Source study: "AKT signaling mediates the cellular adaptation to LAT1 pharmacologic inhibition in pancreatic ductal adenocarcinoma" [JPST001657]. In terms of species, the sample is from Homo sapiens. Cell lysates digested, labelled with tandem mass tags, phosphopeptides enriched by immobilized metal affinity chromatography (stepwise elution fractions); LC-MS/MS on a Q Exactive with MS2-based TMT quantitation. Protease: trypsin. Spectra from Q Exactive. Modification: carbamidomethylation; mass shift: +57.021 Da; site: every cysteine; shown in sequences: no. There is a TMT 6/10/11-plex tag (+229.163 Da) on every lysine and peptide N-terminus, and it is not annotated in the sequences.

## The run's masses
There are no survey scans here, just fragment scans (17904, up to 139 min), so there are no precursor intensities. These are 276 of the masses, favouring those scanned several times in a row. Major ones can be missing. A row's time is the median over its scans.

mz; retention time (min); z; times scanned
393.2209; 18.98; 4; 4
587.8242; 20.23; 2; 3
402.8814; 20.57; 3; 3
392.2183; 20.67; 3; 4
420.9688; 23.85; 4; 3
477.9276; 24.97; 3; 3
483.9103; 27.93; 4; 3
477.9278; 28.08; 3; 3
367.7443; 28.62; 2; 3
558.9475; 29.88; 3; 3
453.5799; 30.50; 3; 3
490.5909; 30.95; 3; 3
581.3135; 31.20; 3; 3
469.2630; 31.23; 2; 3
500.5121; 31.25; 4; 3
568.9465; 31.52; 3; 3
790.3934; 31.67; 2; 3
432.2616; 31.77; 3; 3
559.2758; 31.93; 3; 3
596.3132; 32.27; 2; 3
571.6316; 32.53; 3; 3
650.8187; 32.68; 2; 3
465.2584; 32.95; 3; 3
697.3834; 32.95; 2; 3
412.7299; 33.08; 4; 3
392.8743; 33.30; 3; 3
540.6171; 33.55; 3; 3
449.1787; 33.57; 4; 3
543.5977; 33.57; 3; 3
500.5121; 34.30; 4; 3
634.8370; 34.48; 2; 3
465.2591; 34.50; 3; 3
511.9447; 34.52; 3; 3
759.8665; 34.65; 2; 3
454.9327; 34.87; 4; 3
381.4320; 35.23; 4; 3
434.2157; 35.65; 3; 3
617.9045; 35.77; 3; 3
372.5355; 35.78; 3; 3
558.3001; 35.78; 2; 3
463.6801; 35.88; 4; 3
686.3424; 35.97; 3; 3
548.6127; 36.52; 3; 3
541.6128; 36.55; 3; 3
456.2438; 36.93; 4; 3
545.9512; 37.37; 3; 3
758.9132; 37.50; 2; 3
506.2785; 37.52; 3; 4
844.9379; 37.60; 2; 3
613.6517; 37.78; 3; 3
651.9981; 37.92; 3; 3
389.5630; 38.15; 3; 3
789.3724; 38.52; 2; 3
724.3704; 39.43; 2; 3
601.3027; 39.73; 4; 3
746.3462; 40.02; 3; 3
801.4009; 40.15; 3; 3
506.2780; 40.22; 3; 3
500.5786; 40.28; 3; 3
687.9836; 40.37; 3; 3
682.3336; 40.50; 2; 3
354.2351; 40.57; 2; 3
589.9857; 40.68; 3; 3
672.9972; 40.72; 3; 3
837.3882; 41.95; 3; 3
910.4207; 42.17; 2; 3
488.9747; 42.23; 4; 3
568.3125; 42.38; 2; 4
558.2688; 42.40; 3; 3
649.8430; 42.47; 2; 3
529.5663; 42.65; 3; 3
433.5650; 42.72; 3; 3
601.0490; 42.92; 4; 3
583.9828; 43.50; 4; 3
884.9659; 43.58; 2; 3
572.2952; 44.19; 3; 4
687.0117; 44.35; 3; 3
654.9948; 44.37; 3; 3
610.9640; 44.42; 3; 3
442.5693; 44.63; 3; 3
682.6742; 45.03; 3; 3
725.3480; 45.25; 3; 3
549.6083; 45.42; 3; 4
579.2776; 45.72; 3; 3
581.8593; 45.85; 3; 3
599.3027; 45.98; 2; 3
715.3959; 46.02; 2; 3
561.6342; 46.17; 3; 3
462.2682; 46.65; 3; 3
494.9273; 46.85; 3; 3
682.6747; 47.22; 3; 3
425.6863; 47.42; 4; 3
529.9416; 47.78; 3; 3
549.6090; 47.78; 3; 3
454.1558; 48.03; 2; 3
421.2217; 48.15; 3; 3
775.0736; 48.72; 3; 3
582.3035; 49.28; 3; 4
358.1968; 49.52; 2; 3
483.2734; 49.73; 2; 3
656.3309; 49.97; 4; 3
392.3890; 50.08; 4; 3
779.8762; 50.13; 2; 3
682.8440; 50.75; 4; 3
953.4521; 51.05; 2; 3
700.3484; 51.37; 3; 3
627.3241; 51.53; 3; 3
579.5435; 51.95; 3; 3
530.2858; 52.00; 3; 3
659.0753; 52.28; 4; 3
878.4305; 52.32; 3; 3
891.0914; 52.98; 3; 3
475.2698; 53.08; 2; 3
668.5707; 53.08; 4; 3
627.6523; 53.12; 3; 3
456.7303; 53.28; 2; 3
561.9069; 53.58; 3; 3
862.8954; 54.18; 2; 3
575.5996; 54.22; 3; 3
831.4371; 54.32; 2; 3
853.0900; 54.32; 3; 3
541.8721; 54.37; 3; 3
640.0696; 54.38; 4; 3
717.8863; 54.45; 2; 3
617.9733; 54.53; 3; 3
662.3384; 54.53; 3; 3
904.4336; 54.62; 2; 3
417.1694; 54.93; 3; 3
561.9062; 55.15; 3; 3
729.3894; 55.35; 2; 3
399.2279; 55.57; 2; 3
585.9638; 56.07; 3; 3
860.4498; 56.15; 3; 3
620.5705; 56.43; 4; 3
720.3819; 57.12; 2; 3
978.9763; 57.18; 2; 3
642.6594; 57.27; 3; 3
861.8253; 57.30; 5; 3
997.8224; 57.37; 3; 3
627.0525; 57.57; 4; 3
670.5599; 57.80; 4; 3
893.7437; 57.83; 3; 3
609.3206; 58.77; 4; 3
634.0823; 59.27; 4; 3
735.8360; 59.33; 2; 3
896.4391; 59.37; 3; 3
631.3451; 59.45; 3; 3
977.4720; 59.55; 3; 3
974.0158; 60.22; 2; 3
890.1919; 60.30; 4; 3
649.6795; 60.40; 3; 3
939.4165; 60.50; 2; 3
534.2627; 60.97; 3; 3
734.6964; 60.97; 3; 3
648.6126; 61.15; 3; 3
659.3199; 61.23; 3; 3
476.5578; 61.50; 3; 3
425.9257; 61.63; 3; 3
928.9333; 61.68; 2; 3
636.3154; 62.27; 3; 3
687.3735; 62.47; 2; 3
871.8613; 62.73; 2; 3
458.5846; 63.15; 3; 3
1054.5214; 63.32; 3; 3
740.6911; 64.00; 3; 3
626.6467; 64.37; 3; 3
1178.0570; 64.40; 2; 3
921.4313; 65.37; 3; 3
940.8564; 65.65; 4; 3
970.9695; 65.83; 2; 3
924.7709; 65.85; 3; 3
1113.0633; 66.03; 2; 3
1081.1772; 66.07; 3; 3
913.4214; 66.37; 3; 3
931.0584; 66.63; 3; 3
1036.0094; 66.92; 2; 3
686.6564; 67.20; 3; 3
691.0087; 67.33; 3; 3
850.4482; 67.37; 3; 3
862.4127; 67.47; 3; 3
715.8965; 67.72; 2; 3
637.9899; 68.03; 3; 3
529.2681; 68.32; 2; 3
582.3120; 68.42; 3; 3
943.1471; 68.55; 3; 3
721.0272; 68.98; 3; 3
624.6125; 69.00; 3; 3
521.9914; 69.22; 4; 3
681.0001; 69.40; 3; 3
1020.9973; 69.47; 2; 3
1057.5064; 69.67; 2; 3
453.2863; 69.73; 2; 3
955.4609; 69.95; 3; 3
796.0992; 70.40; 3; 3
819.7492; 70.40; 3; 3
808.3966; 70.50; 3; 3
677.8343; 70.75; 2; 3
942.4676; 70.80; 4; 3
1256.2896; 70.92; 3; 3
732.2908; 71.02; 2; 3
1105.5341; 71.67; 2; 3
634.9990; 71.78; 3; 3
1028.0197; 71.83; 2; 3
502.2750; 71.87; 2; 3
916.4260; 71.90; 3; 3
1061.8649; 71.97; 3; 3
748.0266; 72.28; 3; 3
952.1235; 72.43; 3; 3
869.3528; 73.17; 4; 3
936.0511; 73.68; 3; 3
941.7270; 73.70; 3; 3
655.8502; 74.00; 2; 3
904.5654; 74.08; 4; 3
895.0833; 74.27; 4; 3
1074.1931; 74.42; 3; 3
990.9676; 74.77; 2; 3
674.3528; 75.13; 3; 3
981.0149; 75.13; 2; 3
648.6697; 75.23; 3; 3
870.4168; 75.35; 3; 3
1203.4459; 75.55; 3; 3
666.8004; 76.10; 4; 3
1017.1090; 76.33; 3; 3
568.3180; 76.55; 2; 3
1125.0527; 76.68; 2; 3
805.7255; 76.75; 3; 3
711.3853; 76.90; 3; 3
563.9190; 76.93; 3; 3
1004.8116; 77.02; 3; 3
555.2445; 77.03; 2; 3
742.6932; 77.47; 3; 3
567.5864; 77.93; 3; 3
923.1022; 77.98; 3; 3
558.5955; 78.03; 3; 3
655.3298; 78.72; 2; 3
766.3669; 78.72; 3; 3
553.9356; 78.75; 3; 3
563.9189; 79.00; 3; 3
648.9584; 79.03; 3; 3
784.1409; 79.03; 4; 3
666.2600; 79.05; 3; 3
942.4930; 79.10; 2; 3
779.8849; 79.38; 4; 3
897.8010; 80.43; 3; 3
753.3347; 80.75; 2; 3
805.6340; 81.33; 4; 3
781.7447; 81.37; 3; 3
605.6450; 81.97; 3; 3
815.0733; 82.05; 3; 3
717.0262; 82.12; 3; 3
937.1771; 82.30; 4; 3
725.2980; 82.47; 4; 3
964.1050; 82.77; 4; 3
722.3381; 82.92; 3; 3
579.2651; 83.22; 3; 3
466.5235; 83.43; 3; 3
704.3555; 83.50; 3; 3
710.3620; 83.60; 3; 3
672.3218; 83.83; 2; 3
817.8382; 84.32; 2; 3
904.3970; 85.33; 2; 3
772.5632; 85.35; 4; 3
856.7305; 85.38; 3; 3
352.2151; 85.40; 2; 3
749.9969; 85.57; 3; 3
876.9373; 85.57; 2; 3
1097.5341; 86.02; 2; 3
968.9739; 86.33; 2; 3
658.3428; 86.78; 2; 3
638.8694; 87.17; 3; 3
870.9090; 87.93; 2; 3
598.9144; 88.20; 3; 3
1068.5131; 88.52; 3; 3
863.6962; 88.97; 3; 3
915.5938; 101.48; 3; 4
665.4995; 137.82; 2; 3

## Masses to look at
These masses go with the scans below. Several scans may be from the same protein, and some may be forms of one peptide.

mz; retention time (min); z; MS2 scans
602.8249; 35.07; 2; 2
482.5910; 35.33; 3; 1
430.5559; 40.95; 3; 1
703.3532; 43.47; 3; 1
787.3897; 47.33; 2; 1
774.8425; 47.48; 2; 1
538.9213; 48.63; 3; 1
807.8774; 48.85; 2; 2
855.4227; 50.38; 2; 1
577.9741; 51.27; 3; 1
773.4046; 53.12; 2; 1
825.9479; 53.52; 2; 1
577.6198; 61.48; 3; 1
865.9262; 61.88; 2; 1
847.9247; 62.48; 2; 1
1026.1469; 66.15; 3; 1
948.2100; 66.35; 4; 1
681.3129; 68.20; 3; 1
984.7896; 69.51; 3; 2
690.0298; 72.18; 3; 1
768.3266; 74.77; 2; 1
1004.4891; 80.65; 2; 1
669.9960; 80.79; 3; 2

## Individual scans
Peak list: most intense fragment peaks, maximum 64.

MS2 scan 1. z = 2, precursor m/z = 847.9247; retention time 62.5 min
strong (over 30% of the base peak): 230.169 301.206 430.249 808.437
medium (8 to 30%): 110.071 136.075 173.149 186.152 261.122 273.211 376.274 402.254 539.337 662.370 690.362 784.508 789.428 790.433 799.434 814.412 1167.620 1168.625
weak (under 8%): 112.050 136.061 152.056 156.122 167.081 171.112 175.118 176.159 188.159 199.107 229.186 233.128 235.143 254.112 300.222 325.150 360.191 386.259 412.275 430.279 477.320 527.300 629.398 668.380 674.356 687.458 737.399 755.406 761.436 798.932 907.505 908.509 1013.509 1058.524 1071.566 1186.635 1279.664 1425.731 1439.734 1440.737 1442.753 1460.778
Peak identities: Imm-Y = 136.075 | int VA = 171.112 | cleaved tag = 230.169 | int PY-CO = 233.128 | int PY = 261.122 | a1 = 273.211 | b1 = 301.206 | int PYV = 360.191 | y1 = 376.274 | a2 = 402.254 | b2 = 430.249 | b3 = 527.300 | y2 = 539.337 | a4 = 662.370 | y3 = 668.380 | b4 = 690.362 | y4-H3PO4 = 737.399 | a5 = 761.436 | b5 = 789.428 | precursor-H3PO4^2 = 798.932 | y5-H3PO4 = 808.437 | y6-H3PO4 = 907.505 | b8-H3PO4 = 1058.524 | y8-H3PO4 = 1167.620
Call: AEPYVAS(+79.97)EYK
Certainty: 99%
Source protein: Dedicator of cytokinesis protein 9 (DOCK9, Q9BZ29)

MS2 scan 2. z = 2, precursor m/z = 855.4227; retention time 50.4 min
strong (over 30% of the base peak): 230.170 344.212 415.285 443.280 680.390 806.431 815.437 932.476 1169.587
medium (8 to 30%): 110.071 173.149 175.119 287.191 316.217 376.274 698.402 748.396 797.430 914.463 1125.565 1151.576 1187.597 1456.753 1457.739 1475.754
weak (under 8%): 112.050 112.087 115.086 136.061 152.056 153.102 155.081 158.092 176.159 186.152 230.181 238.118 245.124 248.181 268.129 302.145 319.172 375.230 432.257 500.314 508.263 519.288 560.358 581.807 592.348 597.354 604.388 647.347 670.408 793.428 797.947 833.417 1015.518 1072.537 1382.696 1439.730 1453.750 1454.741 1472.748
Peak identities: Imm-R-NH3 = 112.087 | int PG = 155.081 | y1-NH3 = 158.092 | y1 = 175.119 | cleaved tag = 230.170 | y2-NH3 = 245.124 | b1 = 287.191 | y3-NH3 = 302.145 | a2 = 316.217 | y3 = 319.172 | b2 = 344.212 | a3 = 415.285 | y4 = 432.257 | b3 = 443.280 | y10-H3PO4^2 = 508.263 | y5 = 519.288 | b5 = 597.354 | y6 = 647.347 | b6-H3PO4 = 680.390 | y7 = 748.396 | precursor-H3PO4^2 = 806.431 | y9-H2O = 914.463 | y9 = 932.476 | y10-H3PO4 = 1015.518 | y11-H3PO4 = 1072.537 | y12-H3PO4 = 1169.587
Call: GGVPGT(+79.97)PSTQSLGSR
Certainty: 95%
Source protein: Protein Aster-A (GRAMD1A, Q96CP6)

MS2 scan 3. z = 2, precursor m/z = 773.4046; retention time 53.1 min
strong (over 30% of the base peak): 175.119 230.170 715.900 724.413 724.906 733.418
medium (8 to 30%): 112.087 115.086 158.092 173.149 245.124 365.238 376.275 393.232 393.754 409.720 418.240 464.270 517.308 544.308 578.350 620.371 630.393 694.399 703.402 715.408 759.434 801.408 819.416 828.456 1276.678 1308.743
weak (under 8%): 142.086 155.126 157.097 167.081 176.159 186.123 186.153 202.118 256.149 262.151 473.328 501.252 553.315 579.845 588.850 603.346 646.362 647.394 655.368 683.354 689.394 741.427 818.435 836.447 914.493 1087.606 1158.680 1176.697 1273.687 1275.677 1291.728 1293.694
Peak identities: Imm-R-NH3 = 112.087 | y1-NH3 = 158.092 | y1 = 175.119 | cleaved tag = 230.170 | y2-NH3 = 245.124 | y2 = 262.151 | a1 = 365.238 | b1 = 393.232 | b5-H3PO4^2 = 409.720 | y4 = 418.240 | b2 = 464.270 | y5 = 517.308 | b8-H3PO4^2 = 544.308 | b3-NH3 = 603.346 | b3 = 620.371 | y6 = 630.393 | b4-H3PO4 = 689.394 | precursor-H3PO4^2 = 724.413 | y7-H2O = 741.427 | y7 = 759.434 | b5-H3PO4 = 818.435 | y8-H3PO4 = 828.456 | b8-H3PO4 = 1087.606
Call: YARS(+79.97)EIVGVSR
Certainty: 99%
Source protein: Plakophilin-2 (PKP2, Q99959)

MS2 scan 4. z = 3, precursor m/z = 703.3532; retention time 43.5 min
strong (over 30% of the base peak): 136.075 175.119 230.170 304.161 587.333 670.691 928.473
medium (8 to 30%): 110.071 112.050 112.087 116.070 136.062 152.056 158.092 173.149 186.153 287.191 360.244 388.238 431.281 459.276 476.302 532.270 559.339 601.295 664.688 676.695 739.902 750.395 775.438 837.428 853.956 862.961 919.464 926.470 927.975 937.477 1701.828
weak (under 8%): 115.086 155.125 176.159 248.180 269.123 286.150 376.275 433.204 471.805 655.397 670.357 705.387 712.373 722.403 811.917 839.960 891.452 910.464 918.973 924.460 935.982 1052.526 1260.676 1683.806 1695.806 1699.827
Peak identities: Imm-R-NH3 = 112.087 | Imm-Y = 136.075 | y1-NH3 = 158.092 | y1 = 175.119 | cleaved tag = 230.170 | y2-H2O = 286.150 | b1 = 287.191 | y2 = 304.161 | a2 = 360.244 | b2 = 388.238 | a3 = 431.281 | y3 = 433.204 | b3 = 459.276 | y4 = 532.270 | a4 = 559.339 | b4 = 587.333 | y5-H3PO4 = 601.295 | precursor-H3PO4^3 = 670.691 | b9^2 = 705.387 | y10-H3PO4^2 = 712.373 | a5 = 722.403 | b10-H3PO4^2 = 739.902 | b5 = 750.395 | y12-H3PO4^2 = 811.917 | b6 = 837.428 | b12-H3PO4^2 = 853.956 | b7 = 924.460 | b8 = 1052.526 | y9-H3PO4 = 1260.676
Call: GTAQYSSQKS(+79.97)VEER
Certainty: 99%
Source protein: Plakophilin-2 (PKP2, Q99959)

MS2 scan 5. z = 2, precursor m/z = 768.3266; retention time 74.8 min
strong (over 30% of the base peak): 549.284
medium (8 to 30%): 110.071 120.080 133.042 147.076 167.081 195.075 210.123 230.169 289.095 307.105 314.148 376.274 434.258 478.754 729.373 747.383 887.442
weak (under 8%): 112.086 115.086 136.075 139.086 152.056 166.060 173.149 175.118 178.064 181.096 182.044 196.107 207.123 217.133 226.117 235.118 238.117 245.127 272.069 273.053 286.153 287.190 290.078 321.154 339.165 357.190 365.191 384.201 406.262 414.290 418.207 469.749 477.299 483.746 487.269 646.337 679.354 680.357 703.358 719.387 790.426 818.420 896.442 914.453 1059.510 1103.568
Peak identities: Imm-F = 120.080 | Imm-C(cam) = 133.042 | y1 = 147.076 | int PF-CO = 217.133 | cleaved tag = 230.169 | int PF = 245.127 | b1 = 287.190 | y2-H2O = 289.095 | y2-NH3 = 290.078 | y2 = 307.105 | a2 = 406.262 | b2 = 434.258 | b3 = 549.284 | b4 = 646.337 | a5 = 719.387 | b5-H2O = 729.373 | b5 = 747.383 | a6 = 790.426 | b6 = 818.420 | b7-H3PO4 = 887.442
Call: GFDPTAS(+79.97)PFCQ
Certainty: 99%
Source protein: Zinc finger CCCH domain-containing protein 4 (ZC3H4, Q9UPT8)

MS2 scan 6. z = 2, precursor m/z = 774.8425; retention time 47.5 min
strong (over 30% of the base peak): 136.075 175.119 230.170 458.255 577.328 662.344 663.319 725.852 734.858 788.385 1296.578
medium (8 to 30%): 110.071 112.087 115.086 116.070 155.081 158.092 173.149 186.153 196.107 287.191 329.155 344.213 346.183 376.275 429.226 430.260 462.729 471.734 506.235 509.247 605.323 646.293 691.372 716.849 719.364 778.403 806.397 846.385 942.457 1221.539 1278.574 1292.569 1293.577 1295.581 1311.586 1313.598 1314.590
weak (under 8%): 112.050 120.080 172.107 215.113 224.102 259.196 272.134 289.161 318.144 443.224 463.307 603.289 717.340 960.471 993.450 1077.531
Peak identities: -
Call: unidentified

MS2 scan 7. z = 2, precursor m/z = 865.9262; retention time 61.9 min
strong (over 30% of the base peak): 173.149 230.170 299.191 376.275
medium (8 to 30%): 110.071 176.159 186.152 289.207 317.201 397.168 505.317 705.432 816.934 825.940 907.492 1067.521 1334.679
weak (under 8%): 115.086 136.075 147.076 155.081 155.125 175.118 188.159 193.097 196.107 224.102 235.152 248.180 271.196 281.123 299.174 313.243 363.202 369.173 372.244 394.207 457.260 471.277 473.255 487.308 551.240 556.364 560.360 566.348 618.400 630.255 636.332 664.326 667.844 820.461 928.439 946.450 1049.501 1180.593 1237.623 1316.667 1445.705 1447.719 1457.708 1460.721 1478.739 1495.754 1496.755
Peak identities: cleaved tag = 230.170 | a1 = 369.173 | y1 = 376.275 | b1 = 397.168 | y2-H2O = 487.308 | y2 = 505.317 | b3 = 551.240 | b4-H3PO4 = 566.348 | y3 = 618.400 | int PGLCSD = 630.255 | a4 = 636.332 | b4 = 664.326 | y10^2 = 667.844 | y4 = 705.432 | precursor-H3PO4^2 = 816.934 | y5 = 820.461 | y6 = 907.492 | b7-H3PO4 = 928.439 | y7-H2O = 1049.501 | y7 = 1067.521 | y9 = 1237.623 | y10-H2O = 1316.667 | y10 = 1334.679
Call: S(+79.97)PGLCSDSLEK
Certainty: 99%
Source protein: Zinc finger protein 318 (ZNF318, Q5VUA4)

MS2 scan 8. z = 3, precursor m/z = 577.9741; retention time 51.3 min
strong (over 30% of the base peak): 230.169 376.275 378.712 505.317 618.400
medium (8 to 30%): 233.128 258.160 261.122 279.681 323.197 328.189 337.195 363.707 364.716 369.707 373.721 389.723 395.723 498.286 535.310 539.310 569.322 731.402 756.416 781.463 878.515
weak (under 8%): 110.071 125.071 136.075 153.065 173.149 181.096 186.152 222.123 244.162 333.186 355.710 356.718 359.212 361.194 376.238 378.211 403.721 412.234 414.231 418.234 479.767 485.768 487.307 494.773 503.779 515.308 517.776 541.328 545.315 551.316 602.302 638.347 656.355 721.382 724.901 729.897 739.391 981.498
Peak identities: Imm-Y = 136.075 | cleaved tag = 230.169 | int PY-CO = 233.128 | b2^2 = 258.160 | int PY = 261.122 | b4-H2O^2 = 328.189 | b4^2 = 337.195 | b1 = 359.212 | y1 = 376.275 | b5-H3PO4^2 = 378.712 | y2-H2O = 487.307 | b2-NH3 = 498.286 | y2 = 505.317 | b2 = 515.308 | precursor-H3PO4^3 = 545.315 | b3-NH3 = 569.322 | y3 = 618.400 | b4-NH3 = 656.355 | b5-H3PO4 = 756.416 | y4 = 781.463 | y5 = 878.515
Call: ERAST(+79.97)PYIEK
Certainty: 65%
Lower-ranked matches: ERAS(+79.97)TPYIEK (prob. 35%)
The fragments leave the site open.
Source protein: FAST kinase domain-containing protein 4 (TBRG4, Q969Z0)

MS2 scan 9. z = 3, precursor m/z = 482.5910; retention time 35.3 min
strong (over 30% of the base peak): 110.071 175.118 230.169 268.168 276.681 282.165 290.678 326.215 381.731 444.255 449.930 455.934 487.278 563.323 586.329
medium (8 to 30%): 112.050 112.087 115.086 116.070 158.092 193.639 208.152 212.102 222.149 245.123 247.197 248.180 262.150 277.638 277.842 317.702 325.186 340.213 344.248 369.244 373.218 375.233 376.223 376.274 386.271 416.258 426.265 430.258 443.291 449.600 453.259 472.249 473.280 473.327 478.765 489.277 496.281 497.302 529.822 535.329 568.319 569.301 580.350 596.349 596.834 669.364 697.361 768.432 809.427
Peak identities: Imm-H = 110.071 | Imm-R-NH3 = 112.087 | y1-NH3 = 158.092 | y1 = 175.118 | b1^2 = 193.639 | int PN = 212.102 | b2^2 = 222.149 | cleaved tag = 230.169 | y2-NH3 = 245.123 | y2 = 262.150 | b3-NH3^2 = 282.165 | b3^2 = 290.678 | int PNL = 325.186 | b4^2 = 340.213 | y3 = 375.233 | b5-H3PO4^2 = 381.731 | b1 = 386.271 | b2-NH3 = 426.265 | b6-H3PO4^2 = 430.258 | b2 = 443.291 | precursor-H3PO4^3 = 449.930 | y4-NH3 = 472.249 | b7-H3PO4^2 = 487.278 | y4 = 489.277 | b3-NH3 = 563.323 | y5-H2O = 568.319 | y5-NH3 = 569.301 | b3 = 580.350 | y5 = 586.329 | y6-H3PO4 = 669.364 | y7-H3PO4 = 768.432
Call: RGHVT(+79.97)PNLSR
Certainty: 99%
Source protein: Protein Aster-A (GRAMD1A, Q96CP6)

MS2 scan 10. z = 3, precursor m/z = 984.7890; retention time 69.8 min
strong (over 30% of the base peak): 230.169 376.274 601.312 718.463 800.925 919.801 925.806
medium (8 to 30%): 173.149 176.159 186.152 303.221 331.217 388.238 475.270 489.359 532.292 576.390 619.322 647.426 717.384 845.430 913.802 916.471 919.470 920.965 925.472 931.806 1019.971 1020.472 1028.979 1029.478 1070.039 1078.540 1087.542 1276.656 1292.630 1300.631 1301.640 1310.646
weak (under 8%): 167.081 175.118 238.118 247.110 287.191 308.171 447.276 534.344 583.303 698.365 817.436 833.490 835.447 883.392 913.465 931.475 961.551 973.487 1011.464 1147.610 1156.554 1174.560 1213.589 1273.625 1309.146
Peak identities: cleaved tag = 230.169 | a1 = 303.221 | b1 = 331.217 | y1 = 376.274 | b2 = 388.238 | a3 = 447.276 | b3 = 475.270 | y2 = 489.359 | b4 = 532.292 | y3 = 576.390 | b5-H3PO4 = 601.312 | y4 = 647.426 | b6-H3PO4 = 698.365 | y5 = 718.463 | y13^2 = 800.925 | y6 = 833.490 | b7-H3PO4 = 845.430 | b8-H3PO4 = 916.471 | y16-H3PO4^2 = 920.965 | y7 = 961.551 | b9-H3PO4 = 973.487 | y19-H3PO4^2 = 1078.540 | b10-H3PO4 = 1087.542 | y9 = 1147.610 | y10 = 1276.656
Call: TGSGS(+79.97)PFAGNS(+79.97)PAREGEQDAASLK
Certainty: 99%
Source protein: Zinc finger CCCH domain-containing protein 4 (ZC3H4, Q9UPT8)

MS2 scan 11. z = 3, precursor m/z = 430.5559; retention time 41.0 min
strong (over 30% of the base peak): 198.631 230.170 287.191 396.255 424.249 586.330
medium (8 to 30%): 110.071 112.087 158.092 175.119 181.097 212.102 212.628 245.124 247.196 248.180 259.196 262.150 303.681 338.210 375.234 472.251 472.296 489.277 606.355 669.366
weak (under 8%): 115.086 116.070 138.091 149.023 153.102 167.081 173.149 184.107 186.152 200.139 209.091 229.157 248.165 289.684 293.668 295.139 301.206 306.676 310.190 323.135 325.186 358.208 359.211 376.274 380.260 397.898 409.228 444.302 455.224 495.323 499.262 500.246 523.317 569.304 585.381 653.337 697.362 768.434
Compared with scan 9, the neutral mass is about 156.11 Da lighter. Shared peaks include that scan's y1, y2, y3, y4 and y5. Shifted by that mass, divided by the ion's charge: scan 9's b2 to 287.191 (b1 here), b3 to 424.249 (b2 here), b3^2 to 212.628 (b2^2 here).
Peak identities: Imm-H = 110.071 | Imm-R-NH3 = 112.087 | y1-NH3 = 158.092 | y1 = 175.119 | int PN-CO = 184.107 | int PN = 212.102 | b2^2 = 212.628 | cleaved tag = 230.170 | y2-NH3 = 245.124 | a1 = 259.196 | y2 = 262.150 | b1 = 287.191 | y5^2 = 293.668 | b4-H3PO4^2 = 303.681 | int PNL = 325.186 | y3-NH3 = 358.208 | y3 = 375.234 | a2 = 396.255 | precursor-H3PO4^3 = 397.898 | b6-H3PO4^2 = 409.228 | b2 = 424.249 | y4-NH3 = 472.251 | y4 = 489.277 | a3 = 495.323 | b3 = 523.317 | y5-NH3 = 569.304 | y5 = 586.330 | b4-H3PO4 = 606.355 | y6-H3PO4 = 669.366 | y7-H3PO4 = 768.434
Call: GHVT(+79.97)PNLSR
Certainty: 99%
Source protein: Protein Aster-A (GRAMD1A, Q96CP6)

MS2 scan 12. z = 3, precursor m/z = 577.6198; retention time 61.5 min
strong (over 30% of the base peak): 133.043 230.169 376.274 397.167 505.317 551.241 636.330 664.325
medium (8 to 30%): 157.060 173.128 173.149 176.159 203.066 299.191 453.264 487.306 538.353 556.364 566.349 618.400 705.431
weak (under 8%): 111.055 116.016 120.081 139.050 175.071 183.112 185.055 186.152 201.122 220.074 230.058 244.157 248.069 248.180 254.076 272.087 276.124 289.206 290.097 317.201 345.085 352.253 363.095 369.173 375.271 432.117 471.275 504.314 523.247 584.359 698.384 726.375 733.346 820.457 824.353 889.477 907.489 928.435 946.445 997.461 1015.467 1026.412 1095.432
The same neutral mass as scan 7, in a different charge state and at about the same time. Shared peaks include that scan's b3, b4, y1, y2, y3, y4, y5 and y6.
Peak identities: Imm-C(cam) = 133.043 | int SL-CO = 173.128 | int SD-CO = 175.071 | int SL-H2O = 183.112 | int SD-H2O = 185.055 | int SL = 201.122 | int SD = 203.066 | int CS-CO = 220.074 | int CS-H2O = 230.058 | cleaved tag = 230.169 | y2-H2O^2 = 244.157 | int CS = 248.069 | int SDS-H2O = 272.087 | int SDS = 290.097 | int CSD-H2O = 345.085 | int CSD = 363.095 | a1 = 369.173 | y1 = 376.274 | b1 = 397.167 | b3-H3PO4 = 453.264 | y2-H2O = 487.306 | y2 = 505.317 | a3 = 523.247 | b3 = 551.241 | b4-H3PO4 = 566.349 | y3 = 618.400 | a4 = 636.330 | b4 = 664.325 | y4 = 705.431 | b5-H3PO4 = 726.375 | y5 = 820.457 | b5 = 824.353 | y6-H2O = 889.477 | y6 = 907.489 | b7-H3PO4 = 928.435 | b8-H3PO4 = 1015.467 | b7 = 1026.412 | b8-H2O = 1095.432
Call: S(+79.97)PGLCSDSLEK
Certainty: 99%
Source protein: Zinc finger protein 318 (ZNF318, Q5VUA4)

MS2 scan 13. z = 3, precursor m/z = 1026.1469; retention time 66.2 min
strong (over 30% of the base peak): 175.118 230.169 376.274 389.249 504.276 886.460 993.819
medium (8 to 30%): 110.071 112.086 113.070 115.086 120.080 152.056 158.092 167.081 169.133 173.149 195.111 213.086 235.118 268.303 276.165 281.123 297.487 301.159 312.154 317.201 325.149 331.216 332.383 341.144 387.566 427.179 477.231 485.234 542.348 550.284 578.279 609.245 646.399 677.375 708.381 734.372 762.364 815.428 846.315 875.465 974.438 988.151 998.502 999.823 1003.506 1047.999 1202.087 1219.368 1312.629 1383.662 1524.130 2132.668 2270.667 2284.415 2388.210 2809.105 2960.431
Peak identities: Imm-H = 110.071 | Imm-R-NH3 = 112.086 | y1-NH3 = 158.092 | y1 = 175.118 | cleaved tag = 230.169 | y2 = 276.165 | int PVD = 312.154 | b1 = 317.201 | int PDQ = 341.144 | y3 = 389.249 | int PVDD = 427.179 | b2 = 477.231 | y4 = 504.276 | a3 = 550.284 | b3 = 578.279 | a5 = 734.372 | b5 = 762.364 | y7 = 815.428 | y8 = 886.460 | b7 = 974.438 | y12-H3PO4 = 1312.629 | y13-H3PO4 = 1383.662
Call: SCTPSPDQISHRAS(+79.97)LEDAPVDDLTR
Certainty: 95%
Source protein: Zinc finger CCCH-type antiviral protein 1 (ZC3HAV1, Q7Z2W4)

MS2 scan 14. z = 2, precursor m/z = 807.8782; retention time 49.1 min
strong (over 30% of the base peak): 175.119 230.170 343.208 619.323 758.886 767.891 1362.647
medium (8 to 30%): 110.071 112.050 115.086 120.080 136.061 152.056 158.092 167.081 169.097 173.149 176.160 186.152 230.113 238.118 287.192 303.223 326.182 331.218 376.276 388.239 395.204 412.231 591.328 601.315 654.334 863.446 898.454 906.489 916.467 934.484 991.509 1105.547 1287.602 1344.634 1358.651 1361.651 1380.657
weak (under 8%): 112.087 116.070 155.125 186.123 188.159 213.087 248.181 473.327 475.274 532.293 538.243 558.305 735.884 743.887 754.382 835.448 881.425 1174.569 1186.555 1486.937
Compared with scan 10, this peptide measures about 1337.60 Da lighter. Shared peaks include scan 10's b1, b2, b3 and b4.
Peak identities: Imm-R-NH3 = 112.087 | Imm-F = 120.080 | y1-NH3 = 158.092 | int PA = 169.097 | y1 = 175.119 | cleaved tag = 230.170 | a1 = 303.223 | y3-NH3 = 326.182 | b1 = 331.218 | y3 = 343.208 | b2 = 388.239 | y4-H3PO4 = 412.231 | b3 = 475.274 | b4 = 532.293 | a5 = 591.328 | b5-H2O = 601.315 | b5 = 619.323 | y7-H3PO4 = 654.334 | precursor-H3PO4^2 = 758.886 | a7 = 835.448 | b7 = 863.446 | y9-H3PO4 = 898.454 | a8 = 906.489 | b8-H2O = 916.467 | b8 = 934.484 | b9 = 991.509 | b10 = 1105.547 | b11-H3PO4 = 1174.569 | y13-H3PO4 = 1186.555
Call: TGSGSPFAGNS(+79.97)PAR
Certainty: 99%
Source protein: Zinc finger CCCH domain-containing protein 4 (ZC3H4, Q9UPT8)

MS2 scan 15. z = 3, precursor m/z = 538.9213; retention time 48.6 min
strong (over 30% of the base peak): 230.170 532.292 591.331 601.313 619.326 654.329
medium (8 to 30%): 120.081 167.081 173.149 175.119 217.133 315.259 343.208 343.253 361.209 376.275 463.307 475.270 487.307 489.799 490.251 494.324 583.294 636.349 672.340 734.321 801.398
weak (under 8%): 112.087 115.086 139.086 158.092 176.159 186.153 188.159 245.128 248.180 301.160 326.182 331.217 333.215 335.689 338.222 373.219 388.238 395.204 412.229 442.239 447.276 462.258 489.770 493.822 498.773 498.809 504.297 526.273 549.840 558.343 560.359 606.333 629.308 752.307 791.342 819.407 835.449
Same neutral mass as scan 14, in a different charge state and at about the same time. Shared peaks include that scan's b1, b2, b3, b4, b5, y1 and y3.
Peak identities: Imm-R-NH3 = 112.087 | Imm-F = 120.081 | y1-NH3 = 158.092 | y1 = 175.119 | cleaved tag = 230.170 | y3-NH3 = 326.182 | b1 = 331.217 | y3 = 343.208 | b2 = 388.238 | y4-H3PO4 = 412.229 | a3 = 447.276 | b3 = 475.270 | a4 = 504.297 | y5-H3PO4 = 526.273 | b4 = 532.292 | y6-H3PO4 = 583.294 | a5 = 591.331 | b5-H2O = 601.313 | b5 = 619.326 | y7-H3PO4 = 654.329 | y7 = 752.307 | y8-H3PO4 = 801.398
Call: TGSGSPFAGNS(+79.97)PAR
Certainty: 99%
Source protein: Zinc finger CCCH domain-containing protein 4 (ZC3H4, Q9UPT8)

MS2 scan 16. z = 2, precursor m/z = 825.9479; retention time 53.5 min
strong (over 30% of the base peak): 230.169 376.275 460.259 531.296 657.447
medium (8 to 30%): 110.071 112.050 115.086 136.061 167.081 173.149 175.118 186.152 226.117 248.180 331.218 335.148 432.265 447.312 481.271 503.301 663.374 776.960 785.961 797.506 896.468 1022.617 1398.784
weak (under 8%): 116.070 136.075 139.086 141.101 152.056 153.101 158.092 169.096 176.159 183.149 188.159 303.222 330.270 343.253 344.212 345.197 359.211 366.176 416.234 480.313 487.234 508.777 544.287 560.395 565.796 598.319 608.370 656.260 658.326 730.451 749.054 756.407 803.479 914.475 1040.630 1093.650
Peak identities: cleaved tag = 230.169 | a1 = 303.222 | b1 = 331.218 | y1 = 376.275 | a2 = 432.265 | y2 = 447.312 | b2 = 460.259 | a3 = 503.301 | b3 = 531.296 | y3 = 560.395 | y4 = 657.447 | b5 = 756.407 | precursor-H3PO4^2 = 776.960 | y6-H3PO4 = 797.506 | b7-H3PO4 = 896.468 | y8-H3PO4 = 1022.617 | y9-H3PO4 = 1093.650
Call: TEAPQAS(+79.97)PLAK
Certainty: 99%
Source protein: MICAL-like protein 2 (MICALL2, Q8IY33)

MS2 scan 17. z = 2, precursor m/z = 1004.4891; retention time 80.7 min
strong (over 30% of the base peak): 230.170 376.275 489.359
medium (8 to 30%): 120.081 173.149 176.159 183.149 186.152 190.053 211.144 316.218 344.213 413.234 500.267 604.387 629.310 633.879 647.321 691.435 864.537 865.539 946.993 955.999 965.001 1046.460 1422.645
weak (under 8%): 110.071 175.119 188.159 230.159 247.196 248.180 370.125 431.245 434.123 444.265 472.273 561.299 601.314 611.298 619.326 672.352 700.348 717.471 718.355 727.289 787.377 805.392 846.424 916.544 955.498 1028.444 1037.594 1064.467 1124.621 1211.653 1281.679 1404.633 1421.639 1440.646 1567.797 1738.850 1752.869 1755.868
Peak identities: Imm-F = 120.081 | cleaved tag = 230.170 | a1 = 316.218 | b1 = 344.213 | y1 = 376.275 | b2-H2O = 413.234 | b2 = 431.245 | y2 = 489.359 | b3-H2O = 500.267 | y3 = 604.387 | a4 = 619.326 | b4-H2O = 629.310 | b4 = 647.321 | b5-H2O = 700.348 | y4 = 717.471 | b5 = 718.355 | b6-H2O = 787.377 | b6 = 805.392 | y5 = 864.537 | precursor-H3PO4^2 = 955.498 | b9-H3PO4 = 1046.460 | b12-H3PO4 = 1421.639 | b12-H3PO4+i = 1422.645
Call: NSSEASS(+79.97)GDFLDLK
Certainty: 65%
Lower-ranked matches: NSS(+79.97)EASSGDFLDLK (prob. 20%); NSSEAS(+79.97)SGDFLDLK (prob. 10%)
The fragments leave the site open.
Source protein: Jupiter microtubule associated homolog 1 (JPT1, Q9UK76)

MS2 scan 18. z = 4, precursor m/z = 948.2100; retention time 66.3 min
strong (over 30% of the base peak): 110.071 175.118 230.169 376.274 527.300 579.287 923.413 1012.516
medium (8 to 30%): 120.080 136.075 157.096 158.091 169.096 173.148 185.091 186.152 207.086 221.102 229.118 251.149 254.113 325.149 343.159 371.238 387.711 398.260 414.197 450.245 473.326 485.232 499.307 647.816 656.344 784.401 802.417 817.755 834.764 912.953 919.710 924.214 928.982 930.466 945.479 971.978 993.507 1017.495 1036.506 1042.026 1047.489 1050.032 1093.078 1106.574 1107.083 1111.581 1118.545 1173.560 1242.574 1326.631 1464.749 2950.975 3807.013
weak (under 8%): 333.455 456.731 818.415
Peak identities: Imm-H = 110.071 | Imm-F = 120.080 | int VG = 157.096 | y1-NH3 = 158.091 | y1 = 175.118 | int LD = 229.118 | cleaved tag = 230.169 | int IH = 251.149 | b2 = 398.260 | y3 = 450.245 | a3 = 499.307 | b3 = 527.300 | y4 = 579.287 | b4 = 656.344 | b5 = 784.401 | y7 = 923.413 | b7 = 1012.516 | y8 = 1036.506 | b15^2 = 1050.032 | b16^2 = 1106.574 | b16^2+i = 1107.083 | b8 = 1111.581 | y9 = 1173.560 | y10-H3PO4 = 1242.574
Call: PAEEQLDVGQSKDENIHTS(+79.97)HITQDEFQR
Certainty: 95%
Lower-ranked matches: PAEEQLDVGQSKDENIHT(+79.97)SHITQDEFQR (prob. 5%)
The fragments leave the site open.
Source protein: Centromere protein C (CENPC, Q03188)

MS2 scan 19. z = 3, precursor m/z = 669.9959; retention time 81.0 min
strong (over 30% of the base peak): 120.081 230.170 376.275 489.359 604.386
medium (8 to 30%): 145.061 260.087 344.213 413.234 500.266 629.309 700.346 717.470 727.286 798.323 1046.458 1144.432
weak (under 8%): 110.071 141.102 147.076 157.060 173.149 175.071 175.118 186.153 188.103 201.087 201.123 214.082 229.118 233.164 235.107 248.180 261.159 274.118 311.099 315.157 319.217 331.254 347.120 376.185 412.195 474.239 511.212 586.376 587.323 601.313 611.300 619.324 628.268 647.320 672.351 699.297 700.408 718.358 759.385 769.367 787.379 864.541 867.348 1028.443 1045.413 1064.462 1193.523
Peak identities: Imm-F = 120.081 | int SG = 145.061 | int SS-CO = 147.076 | int SS-H2O = 157.060 | int SS = 175.071 | int EA = 201.087 | int LD-CO = 201.123 | int LD = 229.118 | cleaved tag = 230.170 | int FL-CO = 233.164 | int SGD = 260.087 | int FL = 261.159 | b1 = 344.213 | int SSGD = 347.120 | int DFL = 376.185 | y1 = 376.275 | b2-H3PO4 = 413.234 | y2 = 489.359 | b3-H3PO4 = 500.266 | b2 = 511.212 | y3-H2O = 586.376 | y3 = 604.386 | b4-H3PO4 = 629.309 | b5-H3PO4 = 700.346 | y4 = 717.470 | b4 = 727.286 | b6-H3PO4 = 787.379 | b5 = 798.323 | y5 = 864.541 | b6-H2O = 867.348 | b9-H3PO4 = 1046.458 | b9 = 1144.432 | b10-H3PO4 = 1193.523
Call: NS(+79.97)SEASSGDFLDLK
Certainty: 95%
Source protein: Jupiter microtubule associated homolog 1 (JPT1, Q9UK76)

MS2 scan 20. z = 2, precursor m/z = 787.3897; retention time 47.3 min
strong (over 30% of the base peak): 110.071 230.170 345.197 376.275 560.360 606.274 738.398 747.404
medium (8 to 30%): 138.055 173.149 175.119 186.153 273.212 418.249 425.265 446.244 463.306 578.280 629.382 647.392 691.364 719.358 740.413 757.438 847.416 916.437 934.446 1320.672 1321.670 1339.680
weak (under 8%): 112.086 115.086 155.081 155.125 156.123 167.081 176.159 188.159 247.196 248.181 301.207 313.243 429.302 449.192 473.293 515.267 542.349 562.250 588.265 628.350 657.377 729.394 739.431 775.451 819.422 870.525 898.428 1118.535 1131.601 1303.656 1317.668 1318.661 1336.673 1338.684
Peak identities: cleaved tag = 230.170 | b1 = 345.197 | y1 = 376.275 | a2 = 418.249 | b2 = 446.244 | y2 = 463.306 | y3-H2O = 542.349 | y3 = 560.360 | a3 = 578.280 | b3-H2O = 588.265 | b3 = 606.274 | y4-H3PO4 = 629.382 | a4 = 691.364 | b4 = 719.358 | precursor-H3PO4^2 = 738.398 | y5-H3PO4 = 757.438 | a5 = 819.422 | b5 = 847.416 | y6-H3PO4 = 870.525 | b6-H3PO4 = 916.437 | y8-H3PO4 = 1131.601
Call: DTCIQS(+79.97)PSK
Certainty: 99%
Source protein: Centromere protein C (CENPC, Q03188)

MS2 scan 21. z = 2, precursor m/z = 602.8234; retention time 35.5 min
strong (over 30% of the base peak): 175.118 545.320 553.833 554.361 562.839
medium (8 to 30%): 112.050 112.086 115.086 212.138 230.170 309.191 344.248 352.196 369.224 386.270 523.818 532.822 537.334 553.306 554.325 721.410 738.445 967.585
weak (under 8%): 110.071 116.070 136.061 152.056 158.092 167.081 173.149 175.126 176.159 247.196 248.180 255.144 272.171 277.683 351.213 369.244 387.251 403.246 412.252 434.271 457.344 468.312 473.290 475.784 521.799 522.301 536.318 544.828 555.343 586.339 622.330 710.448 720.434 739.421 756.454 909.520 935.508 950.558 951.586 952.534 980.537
Peak identities: Imm-R-NH3 = 112.086 | y1-NH3 = 158.092 | y1 = 175.118 | cleaved tag = 230.170 | y2-NH3 = 255.144 | y2 = 272.171 | y3-H2O = 351.213 | y3-NH3 = 352.196 | y3 = 369.224 | b1 = 386.270 | a2 = 457.344 | b2-NH3 = 468.312 | y5 = 553.306 | precursor-H3PO4^2 = 553.833 | b3-H3PO4 = 554.361 | y6-H3PO4 = 622.330 | b5-H3PO4 = 738.445
Call: RVS(+79.97)PSPPR
Certainty: 95%
Source protein: Zinc finger protein 318 (ZNF318, Q5VUA4)

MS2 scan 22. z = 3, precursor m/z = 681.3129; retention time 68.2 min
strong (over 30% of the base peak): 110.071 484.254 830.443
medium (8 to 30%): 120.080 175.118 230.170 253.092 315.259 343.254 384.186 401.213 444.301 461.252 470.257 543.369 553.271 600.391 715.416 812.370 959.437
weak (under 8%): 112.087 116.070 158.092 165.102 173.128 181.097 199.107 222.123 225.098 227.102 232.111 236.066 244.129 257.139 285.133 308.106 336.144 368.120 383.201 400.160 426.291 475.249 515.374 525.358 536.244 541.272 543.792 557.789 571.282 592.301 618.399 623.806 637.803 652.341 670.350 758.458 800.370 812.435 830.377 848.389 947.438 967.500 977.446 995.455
Peak identities: Imm-H = 110.071 | Imm-R-NH3 = 112.087 | Imm-F = 120.080 | y1-NH3 = 158.092 | y1 = 175.118 | int PE-CO = 199.107 | int DH-CO = 225.098 | int PE = 227.102 | cleaved tag = 230.170 | int DH = 253.092 | int HF-CO = 257.139 | int HF = 285.133 | int FC = 308.106 | a1 = 315.259 | b1 = 343.254 | int VST(+79.97) = 368.120 | y3-H2O = 383.201 | y3-NH3 = 384.186 | int DHF = 400.160 | y3 = 401.213 | b2-H2O = 426.291 | b2 = 444.301 | b7-NH3^2 = 475.249 | y4-H3PO4 = 484.254 | a3 = 515.374 | b3-H2O = 525.358 | b3 = 543.369 | y5-H3PO4 = 571.282 | b4 = 600.391 | y6-H3PO4 = 670.350 | b6-NH3 = 812.435 | y7-H3PO4 = 830.377 | y8-H3PO4 = 977.446
Call: ITVGNDHFCVST(+79.97)PER via the M+1 peak
Certainty: 90%
Source protein: Zinc finger protein 318 (ZNF318, Q5VUA4)

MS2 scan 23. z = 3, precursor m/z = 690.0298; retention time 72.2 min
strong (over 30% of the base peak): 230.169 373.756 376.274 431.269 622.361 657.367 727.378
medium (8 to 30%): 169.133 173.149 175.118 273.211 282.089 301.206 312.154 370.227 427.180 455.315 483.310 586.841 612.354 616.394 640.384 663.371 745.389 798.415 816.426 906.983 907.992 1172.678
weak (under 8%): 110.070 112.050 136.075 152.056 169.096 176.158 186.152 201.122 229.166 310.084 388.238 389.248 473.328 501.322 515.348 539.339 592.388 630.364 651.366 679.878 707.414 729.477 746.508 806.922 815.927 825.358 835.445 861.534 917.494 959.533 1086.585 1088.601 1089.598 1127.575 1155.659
Peak identities: int AP = 169.096 | cleaved tag = 230.169 | a1 = 273.211 | b1 = 301.206 | int PVD = 312.154 | b2-H3PO4 = 370.227 | y4^2 = 373.756 | y1 = 376.274 | int PVDD = 427.180 | y5^2 = 431.269 | b3-H3PO4 = 483.310 | y2-NH3 = 515.348 | y8^2 = 586.841 | b4-H3PO4 = 612.354 | y3-NH3 = 616.394 | y9^2 = 622.361 | precursor-H3PO4^3 = 657.367 | y10^2 = 679.878 | b5-H3PO4 = 727.378 | y4-NH3 = 729.477 | y4 = 746.508 | b6-H3PO4 = 798.415 | b5 = 825.358 | y13-H3PO4^2 = 835.445 | y5 = 861.534 | y6-NH3 = 959.533 | y8-NH3 = 1155.659 | y8 = 1172.678
Call: AS(+79.97)LEDAPVDDLTRK
Certainty: 99%
Source protein: Zinc finger CCCH-type antiviral protein 1 (ZC3HAV1, Q7Z2W4)

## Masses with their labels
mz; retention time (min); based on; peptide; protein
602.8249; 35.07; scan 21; RVS(+79.97)PSPPR; ZNF318
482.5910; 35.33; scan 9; RGHVT(+79.97)PNLSR; GRAMD1A
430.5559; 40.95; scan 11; GHVT(+79.97)PNLSR; GRAMD1A
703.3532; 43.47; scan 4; GTAQYSSQKS(+79.97)VEER; PKP2
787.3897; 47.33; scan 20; DTCIQS(+79.97)PSK; CENPC
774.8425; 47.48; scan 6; unknown; -
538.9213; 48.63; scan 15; TGSGSPFAGNS(+79.97)PAR; ZC3H4
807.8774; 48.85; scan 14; TGSGSPFAGNS(+79.97)PAR; ZC3H4
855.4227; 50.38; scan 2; GGVPGT(+79.97)PSTQSLGSR; GRAMD1A
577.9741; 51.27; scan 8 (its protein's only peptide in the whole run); ERAST(+79.97)PYIEK (site uncertain); TBRG4 (rests on one peptide)
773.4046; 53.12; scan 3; YARS(+79.97)EIVGVSR; PKP2
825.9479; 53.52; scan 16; TEAPQAS(+79.97)PLAK; MICALL2
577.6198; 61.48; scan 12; S(+79.97)PGLCSDSLEK; ZNF318
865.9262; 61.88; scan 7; S(+79.97)PGLCSDSLEK; ZNF318
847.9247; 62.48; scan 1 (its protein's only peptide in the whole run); AEPYVAS(+79.97)EYK; DOCK9 (rests on one peptide)
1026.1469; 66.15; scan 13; SCTPSPDQISHRAS(+79.97)LEDAPVDDLTR; ZC3HAV1
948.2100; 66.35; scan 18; PAEEQLDVGQSKDENIHTS(+79.97)HITQDEFQR (site uncertain); CENPC
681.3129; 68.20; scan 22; ITVGNDHFCVST(+79.97)PER via the M+1 peak; ZNF318
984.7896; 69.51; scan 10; TGSGS(+79.97)PFAGNS(+79.97)PAREGEQDAASLK; ZC3H4
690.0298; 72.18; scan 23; AS(+79.97)LEDAPVDDLTRK; ZC3HAV1
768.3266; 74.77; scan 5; GFDPTAS(+79.97)PFCQ; ZC3H4
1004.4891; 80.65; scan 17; NSSEASS(+79.97)GDFLDLK (site uncertain); JPT1
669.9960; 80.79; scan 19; NS(+79.97)SEASSGDFLDLK; JPT1

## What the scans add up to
- Scans 2, 9 and 11: 3 peptides of Protein Aster-A (GRAMD1A, Q96CP6). These scans cover residues 52-66 and 273-282 of its 724 residues.
- Scans 3 and 4: 2 peptides of Plakophilin-2 (PKP2, Q99959). These scans cover residues 126-139 and 194-204 of its 881 residues.
- Scans 5, 10, 14 and 15: 3 peptides of Zinc finger CCCH domain-containing protein 4 (ZC3H4, Q9UPT8). These scans cover residues 1265-1288 and 1293-1303 of its 1303 residues.
- Scans 7, 12, 21 and 22: 3 peptides of Zinc finger protein 318 (ZNF318, Q5VUA4). These scans cover residues 77-84, 136-146 and 150-164 of its 2279 residues.
- Scans 13 and 23: 2 peptides of Zinc finger CCCH-type antiviral protein 1 (ZC3HAV1, Q7Z2W4). These scans cover residues 271-296 of its 902 residues.
- Scans 18 and 20: 2 peptides of Centromere protein C (CENPC, Q03188). These scans cover residues 68-76 and 429-456 of its 943 residues.